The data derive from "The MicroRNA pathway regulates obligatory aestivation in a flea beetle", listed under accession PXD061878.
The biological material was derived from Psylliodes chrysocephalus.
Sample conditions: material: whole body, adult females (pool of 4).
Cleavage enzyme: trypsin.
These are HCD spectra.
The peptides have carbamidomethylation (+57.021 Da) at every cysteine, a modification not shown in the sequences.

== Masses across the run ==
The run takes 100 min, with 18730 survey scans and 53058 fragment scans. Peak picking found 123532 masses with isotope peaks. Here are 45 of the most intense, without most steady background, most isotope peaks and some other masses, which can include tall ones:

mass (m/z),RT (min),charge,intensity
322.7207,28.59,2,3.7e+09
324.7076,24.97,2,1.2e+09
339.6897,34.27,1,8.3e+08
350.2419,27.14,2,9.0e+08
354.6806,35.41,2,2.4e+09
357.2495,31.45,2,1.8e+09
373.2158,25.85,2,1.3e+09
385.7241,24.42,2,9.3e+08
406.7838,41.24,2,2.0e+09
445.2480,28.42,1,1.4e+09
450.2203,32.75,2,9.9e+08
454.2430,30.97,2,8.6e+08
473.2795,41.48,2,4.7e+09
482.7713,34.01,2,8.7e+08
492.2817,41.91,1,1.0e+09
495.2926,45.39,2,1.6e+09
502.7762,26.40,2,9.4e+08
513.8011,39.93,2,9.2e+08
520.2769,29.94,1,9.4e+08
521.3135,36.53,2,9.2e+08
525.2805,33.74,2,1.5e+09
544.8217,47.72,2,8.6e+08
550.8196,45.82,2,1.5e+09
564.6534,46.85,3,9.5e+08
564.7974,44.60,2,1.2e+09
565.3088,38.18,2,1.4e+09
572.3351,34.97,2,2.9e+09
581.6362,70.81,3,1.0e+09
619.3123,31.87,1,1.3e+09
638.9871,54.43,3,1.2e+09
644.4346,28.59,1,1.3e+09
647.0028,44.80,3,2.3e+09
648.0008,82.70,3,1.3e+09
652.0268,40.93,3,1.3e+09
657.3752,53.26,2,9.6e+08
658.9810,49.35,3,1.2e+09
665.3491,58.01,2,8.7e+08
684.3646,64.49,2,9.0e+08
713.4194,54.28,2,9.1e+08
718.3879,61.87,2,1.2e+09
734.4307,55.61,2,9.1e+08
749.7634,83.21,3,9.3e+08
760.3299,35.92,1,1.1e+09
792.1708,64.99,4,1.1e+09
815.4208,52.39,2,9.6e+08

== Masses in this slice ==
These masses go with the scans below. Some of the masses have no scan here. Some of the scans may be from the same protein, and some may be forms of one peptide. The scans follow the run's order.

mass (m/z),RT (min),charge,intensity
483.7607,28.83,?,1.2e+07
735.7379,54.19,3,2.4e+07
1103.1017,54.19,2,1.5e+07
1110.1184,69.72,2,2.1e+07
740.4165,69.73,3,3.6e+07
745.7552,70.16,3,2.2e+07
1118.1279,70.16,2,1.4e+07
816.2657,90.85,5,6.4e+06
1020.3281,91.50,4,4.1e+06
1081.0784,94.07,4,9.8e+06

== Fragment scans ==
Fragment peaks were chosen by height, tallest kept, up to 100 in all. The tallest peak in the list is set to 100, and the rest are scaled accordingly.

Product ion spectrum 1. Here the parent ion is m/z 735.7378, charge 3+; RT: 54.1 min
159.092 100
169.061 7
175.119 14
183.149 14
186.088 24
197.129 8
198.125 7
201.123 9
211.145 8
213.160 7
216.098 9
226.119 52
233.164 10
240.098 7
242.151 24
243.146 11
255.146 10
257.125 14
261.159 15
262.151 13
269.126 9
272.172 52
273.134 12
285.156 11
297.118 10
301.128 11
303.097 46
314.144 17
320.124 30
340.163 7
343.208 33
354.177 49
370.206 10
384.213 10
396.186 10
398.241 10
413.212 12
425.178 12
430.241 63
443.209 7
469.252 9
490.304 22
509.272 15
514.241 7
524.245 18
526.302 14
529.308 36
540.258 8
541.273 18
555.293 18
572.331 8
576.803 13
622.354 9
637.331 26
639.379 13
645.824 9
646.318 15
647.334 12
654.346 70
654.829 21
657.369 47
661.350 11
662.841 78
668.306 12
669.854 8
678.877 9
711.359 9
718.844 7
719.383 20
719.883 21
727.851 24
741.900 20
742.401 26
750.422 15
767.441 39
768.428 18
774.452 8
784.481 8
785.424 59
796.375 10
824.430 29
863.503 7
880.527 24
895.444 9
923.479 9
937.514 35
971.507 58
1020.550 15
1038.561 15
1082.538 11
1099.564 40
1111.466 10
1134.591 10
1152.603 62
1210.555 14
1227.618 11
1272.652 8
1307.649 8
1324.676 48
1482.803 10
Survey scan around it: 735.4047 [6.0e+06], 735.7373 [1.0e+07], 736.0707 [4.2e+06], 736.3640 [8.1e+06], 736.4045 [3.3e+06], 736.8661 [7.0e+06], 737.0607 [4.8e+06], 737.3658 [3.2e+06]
Matched peaks:
  175.119 y1
  272.172 y2
  343.208 y3
  430.241 y4
  529.308 y5
  657.369 y6
  785.424 y7
  971.507 y8
  1099.564 y9
  1227.618 y10
  1324.676 y11
  662.841 y11(2+)
  719.383 y12(2+)
  242.151 b2
  370.206 b3
  555.293 b5
  767.441 b7
  880.527 b8
  255.146 y2-NH3
  413.212 y4-NH3
  384.213 y7-H2O(2+)
  1082.538 y9-NH3
  541.273 y9-H2O(2+)
  1307.649 y11-NH3
  637.331 b6-NH3
  750.422 b7-NH3
  863.503 b8-NH3
  183.149 internal LP-CO
  186.088 internal QG
  198.125 internal PQ-CO
  211.145 internal LP
  213.160 internal VI
  226.119 internal PQ
  257.125 internal QQ
  285.156 internal GQV
  314.144 internal QQG
  354.177 internal PQQ
  398.241 internal GQVI
  540.258 internal PQQW
  796.375 internal PQQWQQ
  159.092 Imm-W
  719.883 y12(2+) M+1
Best match: IQQGQVILPQQWQQVSAPR isolated at M+1 (99%)

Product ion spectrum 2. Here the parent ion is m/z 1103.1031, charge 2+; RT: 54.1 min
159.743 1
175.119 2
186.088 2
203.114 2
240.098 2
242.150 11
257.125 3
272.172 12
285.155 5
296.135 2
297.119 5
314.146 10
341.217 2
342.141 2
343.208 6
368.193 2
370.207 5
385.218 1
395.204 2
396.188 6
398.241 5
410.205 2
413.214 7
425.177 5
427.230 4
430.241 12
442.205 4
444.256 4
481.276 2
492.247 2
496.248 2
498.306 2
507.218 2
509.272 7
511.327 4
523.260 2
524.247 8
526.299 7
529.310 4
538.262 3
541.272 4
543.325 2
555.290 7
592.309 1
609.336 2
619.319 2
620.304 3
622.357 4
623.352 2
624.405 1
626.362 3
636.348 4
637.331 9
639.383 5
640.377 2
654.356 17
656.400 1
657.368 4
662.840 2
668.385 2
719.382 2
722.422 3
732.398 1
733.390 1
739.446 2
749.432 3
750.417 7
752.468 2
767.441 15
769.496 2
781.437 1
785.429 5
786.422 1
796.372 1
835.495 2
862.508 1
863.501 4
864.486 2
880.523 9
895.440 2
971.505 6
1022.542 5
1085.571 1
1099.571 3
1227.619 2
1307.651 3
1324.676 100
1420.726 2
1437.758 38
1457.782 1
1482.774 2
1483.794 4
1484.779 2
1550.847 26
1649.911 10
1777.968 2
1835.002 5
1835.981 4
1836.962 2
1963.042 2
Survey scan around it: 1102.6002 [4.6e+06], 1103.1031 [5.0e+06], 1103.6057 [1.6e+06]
Matched peaks:
  175.119 y1
  272.172 y2
  343.208 y3
  430.241 y4
  529.310 y5
  657.368 y6
  785.429 y7
  971.505 y8
  1099.571 y9
  1227.619 y10
  1324.676 y11
  662.840 y11(2+)
  1437.758 y12
  719.382 y12(2+)
  1550.847 y13
  1649.911 y14
  1777.968 y15
  1835.002 y16
  1963.042 y17
  242.150 b2
  370.207 b3
  427.230 b4
  555.290 b5
  654.356 b6
  767.441 b7
  880.523 b8
  413.214 y4-NH3
  1307.651 y11-NH3
  1420.726 y12-NH3
  410.205 b4-NH3
  538.262 b5-NH3
  636.348 b6-H2O
  637.331 b6-NH3
  749.432 b7-H2O
  750.417 b7-NH3
  862.508 b8-H2O
  863.501 b8-NH3
  626.362 a6
  739.446 a7
  186.088 internal QG
  257.125 internal QQ
  285.155 internal GQV
  314.146 internal QQG
  341.217 internal QVI
  398.241 internal GQVI
  442.205 internal QQGQ
  796.372 internal PQQWQQ
Best match: IQQGQVILPQQWQQVSAPR isolated at M+1 (99%)

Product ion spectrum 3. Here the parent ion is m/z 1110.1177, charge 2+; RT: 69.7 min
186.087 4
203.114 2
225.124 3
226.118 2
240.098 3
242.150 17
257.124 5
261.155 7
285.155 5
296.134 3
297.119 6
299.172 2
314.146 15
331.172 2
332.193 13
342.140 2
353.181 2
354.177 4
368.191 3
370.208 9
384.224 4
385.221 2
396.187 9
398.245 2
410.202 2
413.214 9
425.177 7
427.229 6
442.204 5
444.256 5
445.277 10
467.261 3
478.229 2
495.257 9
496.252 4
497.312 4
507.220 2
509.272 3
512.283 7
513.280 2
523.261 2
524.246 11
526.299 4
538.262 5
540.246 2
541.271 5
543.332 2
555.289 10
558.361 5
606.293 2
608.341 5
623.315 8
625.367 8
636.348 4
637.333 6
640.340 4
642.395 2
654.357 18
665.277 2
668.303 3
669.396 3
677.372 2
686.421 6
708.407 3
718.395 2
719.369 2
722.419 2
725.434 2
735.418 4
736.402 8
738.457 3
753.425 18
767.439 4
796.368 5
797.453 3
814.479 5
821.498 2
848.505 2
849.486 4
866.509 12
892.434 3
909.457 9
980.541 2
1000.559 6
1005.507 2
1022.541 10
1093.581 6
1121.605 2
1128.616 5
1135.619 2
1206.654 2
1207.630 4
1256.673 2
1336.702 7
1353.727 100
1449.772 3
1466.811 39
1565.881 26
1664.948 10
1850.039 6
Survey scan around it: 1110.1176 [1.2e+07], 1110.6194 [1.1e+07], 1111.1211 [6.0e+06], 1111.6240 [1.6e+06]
Matched peaks:
  261.155 y2
  332.193 y3
  445.277 y4
  558.361 y5
  686.421 y6
  814.479 y7
  1000.559 y8
  1128.616 y9
  1256.673 y10
  1353.727 y11
  677.372 y11(2+)
  1466.811 y12
  1565.881 y13
  1664.948 y14
  1850.039 y16
  242.150 b2
  370.208 b3
  427.229 b4
  555.289 b5
  654.357 b6
  753.425 b7
  866.509 b8
  669.396 y6-NH3
  797.453 y7-NH3
  1336.702 y11-NH3
  1449.772 y12-NH3
  225.124 b2-NH3
  353.181 b3-NH3
  410.202 b4-NH3
  538.262 b5-NH3
  636.348 b6-H2O
  637.333 b6-NH3
  735.418 b7-H2O
  736.402 b7-NH3
  848.505 b8-H2O
  849.486 b8-NH3
  725.434 a7
  186.087 internal QG
  226.118 internal PQ
  257.124 internal QQ
  285.155 internal GQV
  299.172 internal LAN
  314.146 internal QQG
  354.177 internal PQQ
  384.224 internal GQVV
  413.214 internal QGQV
  442.204 internal QQGQ
  467.261 internal LPQQ
Best match: IQQGQVVLPQQWQQLLANK (99%)

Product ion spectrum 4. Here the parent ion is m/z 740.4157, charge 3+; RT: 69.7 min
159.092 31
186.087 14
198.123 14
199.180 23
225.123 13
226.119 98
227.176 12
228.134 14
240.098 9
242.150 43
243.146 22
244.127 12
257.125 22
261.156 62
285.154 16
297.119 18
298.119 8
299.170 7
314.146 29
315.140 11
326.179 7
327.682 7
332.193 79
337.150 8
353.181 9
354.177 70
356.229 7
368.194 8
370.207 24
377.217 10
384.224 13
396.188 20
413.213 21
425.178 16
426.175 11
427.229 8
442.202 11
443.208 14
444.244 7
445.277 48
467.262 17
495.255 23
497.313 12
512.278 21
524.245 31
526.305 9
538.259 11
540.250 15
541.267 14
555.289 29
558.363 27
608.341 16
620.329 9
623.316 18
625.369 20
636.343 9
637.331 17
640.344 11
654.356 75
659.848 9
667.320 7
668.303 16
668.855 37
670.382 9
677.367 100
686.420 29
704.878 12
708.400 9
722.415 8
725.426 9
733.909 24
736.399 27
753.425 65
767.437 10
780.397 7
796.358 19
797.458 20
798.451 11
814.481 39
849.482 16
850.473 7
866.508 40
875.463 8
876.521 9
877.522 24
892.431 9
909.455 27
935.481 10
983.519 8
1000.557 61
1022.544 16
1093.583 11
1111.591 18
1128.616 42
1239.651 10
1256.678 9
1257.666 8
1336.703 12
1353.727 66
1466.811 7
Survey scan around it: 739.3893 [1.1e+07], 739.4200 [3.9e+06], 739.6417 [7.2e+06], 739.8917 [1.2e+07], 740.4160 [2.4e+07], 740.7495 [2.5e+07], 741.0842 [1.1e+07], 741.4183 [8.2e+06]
The same neutral mass as scan 3, at another charge and at about the same time. Shared peaks include that scan's y6, y7, y8, y9, y10, y11, y11(2+) and y12.
Matched peaks:
  261.156 y2
  332.193 y3
  445.277 y4
  558.363 y5
  686.420 y6
  814.481 y7
  1000.557 y8
  1128.616 y9
  1256.678 y10
  1353.727 y11
  677.367 y11(2+)
  1466.811 y12
  733.909 y12(2+)
  242.150 b2
  370.207 b3
  427.229 b4
  555.289 b5
  654.356 b6
  753.425 b7
  866.508 b8
  243.146 y2-H2O
  244.127 y2-NH3
  797.458 y7-NH3
  1111.591 y9-NH3
  1239.651 y10-NH3
  620.329 y10-NH3(2+)
  1336.703 y11-NH3
  668.855 y11-NH3(2+)
  225.123 b2-NH3
  353.181 b3-NH3
  538.259 b5-NH3
  636.343 b6-H2O
  637.331 b6-NH3
  736.399 b7-NH3
  849.482 b8-NH3
  725.426 a7
  186.087 internal QG
  198.123 internal PQ-CO
  199.180 internal LL-CO
  226.119 internal PQ
  227.176 internal LL
  228.134 internal QV
  257.125 internal QQ
  285.154 internal GQV
  299.170 internal LAN
  314.146 internal QQG
  354.177 internal PQQ
  384.224 internal GQVV
  413.213 internal QGQV
  442.202 internal QQGQ
  467.262 internal LPQQ
  159.092 Imm-W
Best match: IQQGQVVLPQQWQQLLANK (99%)

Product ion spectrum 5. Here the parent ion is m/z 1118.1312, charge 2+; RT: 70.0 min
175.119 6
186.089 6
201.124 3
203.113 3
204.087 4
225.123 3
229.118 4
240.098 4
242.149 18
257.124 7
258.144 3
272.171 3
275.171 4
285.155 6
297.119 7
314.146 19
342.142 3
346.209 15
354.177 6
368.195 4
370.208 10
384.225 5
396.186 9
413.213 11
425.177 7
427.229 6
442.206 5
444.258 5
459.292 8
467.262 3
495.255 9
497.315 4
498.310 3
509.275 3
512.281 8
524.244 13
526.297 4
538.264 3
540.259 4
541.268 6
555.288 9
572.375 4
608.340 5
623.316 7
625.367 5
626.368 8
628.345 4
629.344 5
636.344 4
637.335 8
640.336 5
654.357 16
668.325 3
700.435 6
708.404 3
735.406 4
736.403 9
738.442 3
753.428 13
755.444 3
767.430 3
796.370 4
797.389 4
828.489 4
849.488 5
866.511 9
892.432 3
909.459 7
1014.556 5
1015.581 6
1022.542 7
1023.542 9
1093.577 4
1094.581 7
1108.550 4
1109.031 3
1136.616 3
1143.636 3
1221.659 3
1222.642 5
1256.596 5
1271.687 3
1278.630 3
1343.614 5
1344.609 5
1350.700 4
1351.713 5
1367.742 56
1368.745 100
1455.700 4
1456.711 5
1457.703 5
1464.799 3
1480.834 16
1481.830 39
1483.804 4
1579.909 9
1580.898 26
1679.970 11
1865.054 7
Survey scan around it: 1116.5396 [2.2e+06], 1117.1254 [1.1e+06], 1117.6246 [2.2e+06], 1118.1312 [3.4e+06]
Matched peaks:
  275.171 y2
  346.209 y3
  459.292 y4
  572.375 y5
  700.435 y6
  828.489 y7
  1367.742 y11
  1480.834 y12
  242.149 b2
  370.208 b3
  427.229 b4
  555.288 b5
  654.357 b6
  753.428 b7
  866.511 b8
  258.144 y2-NH3
  225.123 b2-NH3
  538.264 b5-NH3
  636.344 b6-H2O
  637.335 b6-NH3
  736.403 b7-NH3
  849.488 b8-NH3
  285.155 internal GQV
  314.146 internal QQG
  354.177 internal PQQ
  384.225 internal GQVV
  413.213 internal QGQV
  442.206 internal QQGQ
  467.262 internal LPQQ
  540.259 internal PQQW
  796.370 internal PQQWQQ
  541.268 internal PQQW M+1
  1368.745 y11 M+1
  1481.830 y12 M+1
Best match: IQQGQVVLPQQWQQLLAQK isolated at M+2 (95%)

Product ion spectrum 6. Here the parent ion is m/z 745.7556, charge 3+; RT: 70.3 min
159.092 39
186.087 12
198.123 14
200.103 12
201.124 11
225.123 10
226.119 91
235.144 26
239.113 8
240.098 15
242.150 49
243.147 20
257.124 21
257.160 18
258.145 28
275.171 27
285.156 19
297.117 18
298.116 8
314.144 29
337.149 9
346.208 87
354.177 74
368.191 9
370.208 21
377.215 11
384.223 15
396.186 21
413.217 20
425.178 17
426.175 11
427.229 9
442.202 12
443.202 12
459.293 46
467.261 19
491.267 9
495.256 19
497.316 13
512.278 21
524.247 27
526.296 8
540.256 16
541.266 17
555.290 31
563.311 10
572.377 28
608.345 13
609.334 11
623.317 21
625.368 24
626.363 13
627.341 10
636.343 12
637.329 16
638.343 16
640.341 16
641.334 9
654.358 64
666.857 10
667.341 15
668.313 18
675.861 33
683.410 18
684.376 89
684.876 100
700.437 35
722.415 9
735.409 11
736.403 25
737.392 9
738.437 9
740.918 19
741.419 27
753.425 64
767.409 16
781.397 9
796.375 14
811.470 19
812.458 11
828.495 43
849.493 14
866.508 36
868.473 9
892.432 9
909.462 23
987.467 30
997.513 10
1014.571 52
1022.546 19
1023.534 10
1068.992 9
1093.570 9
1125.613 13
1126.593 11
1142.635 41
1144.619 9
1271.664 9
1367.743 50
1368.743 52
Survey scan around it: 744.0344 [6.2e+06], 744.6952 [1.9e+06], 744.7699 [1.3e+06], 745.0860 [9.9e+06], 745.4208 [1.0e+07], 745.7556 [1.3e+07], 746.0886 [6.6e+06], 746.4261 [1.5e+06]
Matched peaks:
  275.171 y2
  346.208 y3
  459.293 y4
  572.377 y5
  700.437 y6
  828.495 y7
  1014.571 y8
  1142.635 y9
  1367.743 y11
  684.376 y11(2+)
  740.918 y12(2+)
  242.150 b2
  370.208 b3
  427.229 b4
  555.290 b5
  654.358 b6
  753.425 b7
  866.508 b8
  257.160 y2-H2O
  258.145 y2-NH3
  683.410 y6-NH3
  811.470 y7-NH3
  1125.613 y9-NH3
  563.311 y9-NH3(2+)
  627.341 y10-NH3(2+)
  675.861 y11-NH3(2+)
  225.123 b2-NH3
  636.343 b6-H2O
  637.329 b6-NH3
  735.409 b7-H2O
  736.403 b7-NH3
  626.363 a6
  186.087 internal QG
  198.123 internal PQ-CO
  200.103 internal AQ
  226.119 internal PQ
  257.124 internal QQ
  285.156 internal GQV
  314.144 internal QQG
  354.177 internal PQQ
  384.223 internal GQVV
  413.217 internal QGQV
  442.202 internal QQGQ
  443.202 internal QQW
  467.261 internal LPQQ
  540.256 internal PQQW
  668.313 internal PQQWQ
  796.375 internal PQQWQQ
  159.092 Imm-W
  684.876 y11(2+) M+1
  741.419 y12(2+) M+1
  1368.743 y11 M+1
Best match: IQQGQVVLPQQWQQLLAQK isolated at M+2 (99%)

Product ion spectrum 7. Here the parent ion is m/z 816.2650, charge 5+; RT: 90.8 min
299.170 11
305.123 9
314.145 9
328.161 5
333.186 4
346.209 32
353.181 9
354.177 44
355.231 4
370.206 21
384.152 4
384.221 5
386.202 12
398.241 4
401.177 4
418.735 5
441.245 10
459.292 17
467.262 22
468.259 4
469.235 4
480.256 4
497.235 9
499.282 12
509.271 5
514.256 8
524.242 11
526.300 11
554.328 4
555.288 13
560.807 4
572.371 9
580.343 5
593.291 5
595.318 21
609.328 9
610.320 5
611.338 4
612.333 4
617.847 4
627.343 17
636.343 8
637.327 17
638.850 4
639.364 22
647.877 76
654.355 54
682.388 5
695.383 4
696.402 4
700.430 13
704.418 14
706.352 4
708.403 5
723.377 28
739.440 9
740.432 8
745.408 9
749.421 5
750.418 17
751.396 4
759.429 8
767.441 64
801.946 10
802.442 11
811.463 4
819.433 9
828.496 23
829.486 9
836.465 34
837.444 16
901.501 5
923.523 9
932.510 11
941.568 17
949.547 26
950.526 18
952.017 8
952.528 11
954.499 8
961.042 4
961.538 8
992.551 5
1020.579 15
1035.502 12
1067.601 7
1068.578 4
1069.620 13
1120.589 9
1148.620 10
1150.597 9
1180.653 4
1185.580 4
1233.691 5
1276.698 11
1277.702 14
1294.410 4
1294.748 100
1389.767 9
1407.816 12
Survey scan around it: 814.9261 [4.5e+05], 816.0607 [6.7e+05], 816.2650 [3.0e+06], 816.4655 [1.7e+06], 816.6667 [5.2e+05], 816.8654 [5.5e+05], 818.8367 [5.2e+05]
Matched peaks:
  346.209 y3
  459.292 y4
  572.371 y5
  700.430 y6
  828.496 y7
  941.568 y8
  1069.620 y9
  1294.748 y11
  647.877 y11(2+)
  1407.816 y12
  704.418 y12(2+)
  961.042 y17(2+)
  370.206 b3
  555.288 b5
  654.355 b6
  767.441 b7
  992.551 b9
  1120.589 b10
  1233.691 b11
  811.463 y7-NH3
  1180.653 y10-NH3
  1277.702 y11-NH3
  639.364 y11-NH3(2+)
  952.528 y17-NH3(2+)
  353.181 b3-NH3
  636.343 b6-H2O
  637.327 b6-NH3
  749.421 b7-H2O
  750.418 b7-NH3
  739.440 a7
  299.170 internal GQI
  314.145 internal QQG
  328.161 internal AQQ
  354.177 internal PQQ
  355.231 internal QLL
  386.202 internal IQSG
  398.241 internal GQVL
  401.177 internal QSGQ
  441.245 internal LAQQ
  467.262 internal LPQQ
  595.318 internal PQQLQ
  723.377 internal PQQLQQ
  961.538 y17(2+) M+1
Best match: IQQGQVLPQQLQQLLAQQIQSGQILPQQLQQLLAQK isolated at M+1 (75%)

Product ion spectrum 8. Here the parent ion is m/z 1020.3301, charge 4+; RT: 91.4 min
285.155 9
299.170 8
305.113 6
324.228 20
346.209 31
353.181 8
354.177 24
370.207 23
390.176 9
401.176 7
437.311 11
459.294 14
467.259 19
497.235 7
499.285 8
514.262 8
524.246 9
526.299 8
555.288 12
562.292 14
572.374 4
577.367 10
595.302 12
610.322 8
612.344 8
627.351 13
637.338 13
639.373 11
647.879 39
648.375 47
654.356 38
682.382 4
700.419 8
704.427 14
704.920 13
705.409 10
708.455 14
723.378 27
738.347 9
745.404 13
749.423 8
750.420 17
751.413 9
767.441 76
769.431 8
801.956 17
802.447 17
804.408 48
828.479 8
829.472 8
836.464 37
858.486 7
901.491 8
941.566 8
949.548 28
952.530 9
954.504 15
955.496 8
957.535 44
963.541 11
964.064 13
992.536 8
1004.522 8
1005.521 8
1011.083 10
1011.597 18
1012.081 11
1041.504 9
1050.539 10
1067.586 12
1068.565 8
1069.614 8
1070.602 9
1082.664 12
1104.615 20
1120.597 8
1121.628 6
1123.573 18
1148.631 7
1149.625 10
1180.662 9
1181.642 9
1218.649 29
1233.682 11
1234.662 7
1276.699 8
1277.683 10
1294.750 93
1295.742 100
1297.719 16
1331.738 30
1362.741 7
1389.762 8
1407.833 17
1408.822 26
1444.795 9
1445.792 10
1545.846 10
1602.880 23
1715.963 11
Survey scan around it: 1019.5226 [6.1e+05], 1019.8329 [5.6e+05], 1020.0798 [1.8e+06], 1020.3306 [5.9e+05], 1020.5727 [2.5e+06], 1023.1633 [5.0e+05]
Matched peaks:
  346.209 y3
  459.294 y4
  572.374 y5
  828.479 y7
  941.566 y8
  1294.750 y11
  647.879 y11(2+)
  1407.833 y12
  704.427 y12(2+)
  370.207 b3
  555.288 b5
  654.356 b6
  767.441 b7
  992.536 b9
  1120.597 b10
  1233.682 b11
  1602.880 b14
  1715.963 b15
  1180.662 y10-NH3
  639.373 y11-NH3(2+)
  952.530 y17-NH3(2+)
  353.181 b3-NH3
  637.338 b6-NH3
  749.423 b7-H2O
  750.420 b7-NH3
  285.155 internal GQV
  299.170 internal GQI
  324.228 internal ILP
  354.177 internal PQQ
  401.176 internal QSGQ
  467.259 internal LPQQ
  723.378 internal PQQLQQ
  648.375 y11(2+) M+1
  1295.742 y11 M+1
Best match: IQQGQVLPQQLQQLLAQQIQSGQILPQQLQQLLAQK isolated at M+2 (65%)

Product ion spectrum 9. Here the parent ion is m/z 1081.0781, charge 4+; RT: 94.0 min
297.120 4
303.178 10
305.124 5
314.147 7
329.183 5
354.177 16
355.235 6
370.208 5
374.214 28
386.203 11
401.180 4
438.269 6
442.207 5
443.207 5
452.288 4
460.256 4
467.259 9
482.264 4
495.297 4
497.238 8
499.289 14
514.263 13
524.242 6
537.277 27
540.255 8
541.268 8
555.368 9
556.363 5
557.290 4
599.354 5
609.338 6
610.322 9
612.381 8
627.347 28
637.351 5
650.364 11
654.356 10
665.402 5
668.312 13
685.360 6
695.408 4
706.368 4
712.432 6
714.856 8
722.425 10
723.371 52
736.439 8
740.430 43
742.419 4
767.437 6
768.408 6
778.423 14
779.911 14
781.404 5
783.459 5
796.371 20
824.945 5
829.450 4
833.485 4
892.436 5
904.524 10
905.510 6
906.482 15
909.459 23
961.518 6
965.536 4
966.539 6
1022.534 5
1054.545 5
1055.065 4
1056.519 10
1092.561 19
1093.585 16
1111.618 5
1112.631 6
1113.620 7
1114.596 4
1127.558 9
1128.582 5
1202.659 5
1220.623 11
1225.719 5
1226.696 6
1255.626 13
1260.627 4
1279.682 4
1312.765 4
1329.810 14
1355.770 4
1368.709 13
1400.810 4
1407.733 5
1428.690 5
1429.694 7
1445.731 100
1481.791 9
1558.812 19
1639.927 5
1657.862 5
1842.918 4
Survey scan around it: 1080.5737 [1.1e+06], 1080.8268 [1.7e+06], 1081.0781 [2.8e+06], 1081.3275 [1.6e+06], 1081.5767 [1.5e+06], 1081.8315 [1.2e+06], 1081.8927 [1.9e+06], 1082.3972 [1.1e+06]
Matched peaks:
  303.178 y2
  374.214 y3
  537.277 y4
  650.364 y5
  778.423 y6
  906.482 y7
  1092.561 y8
  1220.623 y9
  1445.731 y11
  723.371 y11(2+)
  1558.812 y12
  779.911 y12(2+)
  829.450 y13(2+)
  329.183 b3
  386.203 b4
  514.263 b5
  627.347 b6
  740.430 b7
  965.536 b9
  1279.682 b11
  1407.733 b12
  1428.690 y11-NH3
  714.856 y11-NH3(2+)
  497.238 b5-NH3
  609.338 b6-H2O
  610.322 b6-NH3
  722.425 b7-H2O
  599.354 a6
  712.432 a7
  314.147 internal QQG
  354.177 internal PQQ
  355.235 internal QIL
  370.208 internal QQL
  401.180 internal QSGQ
  438.269 internal QVLP
  442.207 internal QQGQ
  443.207 internal QQW
  452.288 internal QILP
  460.256 internal QLFA
  467.259 internal LPQQ
  540.255 internal PQQW
  668.312 internal PQQWQ
  796.371 internal PQQWQQ
  966.539 b9 M+1
  1429.694 y11-NH3 M+1
Best match: IQSGQILPQQWQQLFAQIIQQGQVLPQQWQQLYAQR isolated at M+2 (90%)

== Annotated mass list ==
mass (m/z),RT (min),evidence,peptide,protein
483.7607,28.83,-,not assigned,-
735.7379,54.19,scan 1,IQQGQVILPQQWQQVSAPR isolated at M+1,Uncharacterized protein (A0A9P0CFR6)
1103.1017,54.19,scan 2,IQQGQVILPQQWQQVSAPR isolated at M+1,Uncharacterized protein (A0A9P0CFR6)
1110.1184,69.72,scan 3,IQQGQVVLPQQWQQLLANK,Uncharacterized protein (A0A9P0CFR6)
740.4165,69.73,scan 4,IQQGQVVLPQQWQQLLANK,Uncharacterized protein (A0A9P0CFR6)
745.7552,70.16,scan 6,IQQGQVVLPQQWQQLLAQK isolated at M+2,Uncharacterized protein (A0A9P0CFR6)
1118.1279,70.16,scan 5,IQQGQVVLPQQWQQLLAQK isolated at M+2,Uncharacterized protein (A0A9P0CFR6)
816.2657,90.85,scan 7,IQQGQVLPQQLQQLLAQQIQSGQILPQQLQQLLAQK isolated at M+1 (uncertain),"Uncharacterized protein (A0A9P0CFR6), if the peptide is right"
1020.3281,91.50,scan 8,IQQGQVLPQQLQQLLAQQIQSGQILPQQLQQLLAQK isolated at M+2 (uncertain),"Uncharacterized protein (A0A9P0CFR6), if the peptide is right"
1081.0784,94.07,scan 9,IQSGQILPQQWQQLFAQIIQQGQVLPQQWQQLYAQR isolated at M+2,Uncharacterized protein (A0A9P0CFR6)

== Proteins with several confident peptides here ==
- Scans 1, 2, 3, 4, 5, 6 and 9: 4 peptides of Uncharacterized protein (PSYICH_LOCUS1829, A0A9P0CFR6). These scans cover residues 422-514 of its 554 residues. Scans 7 and 8 may belong here too.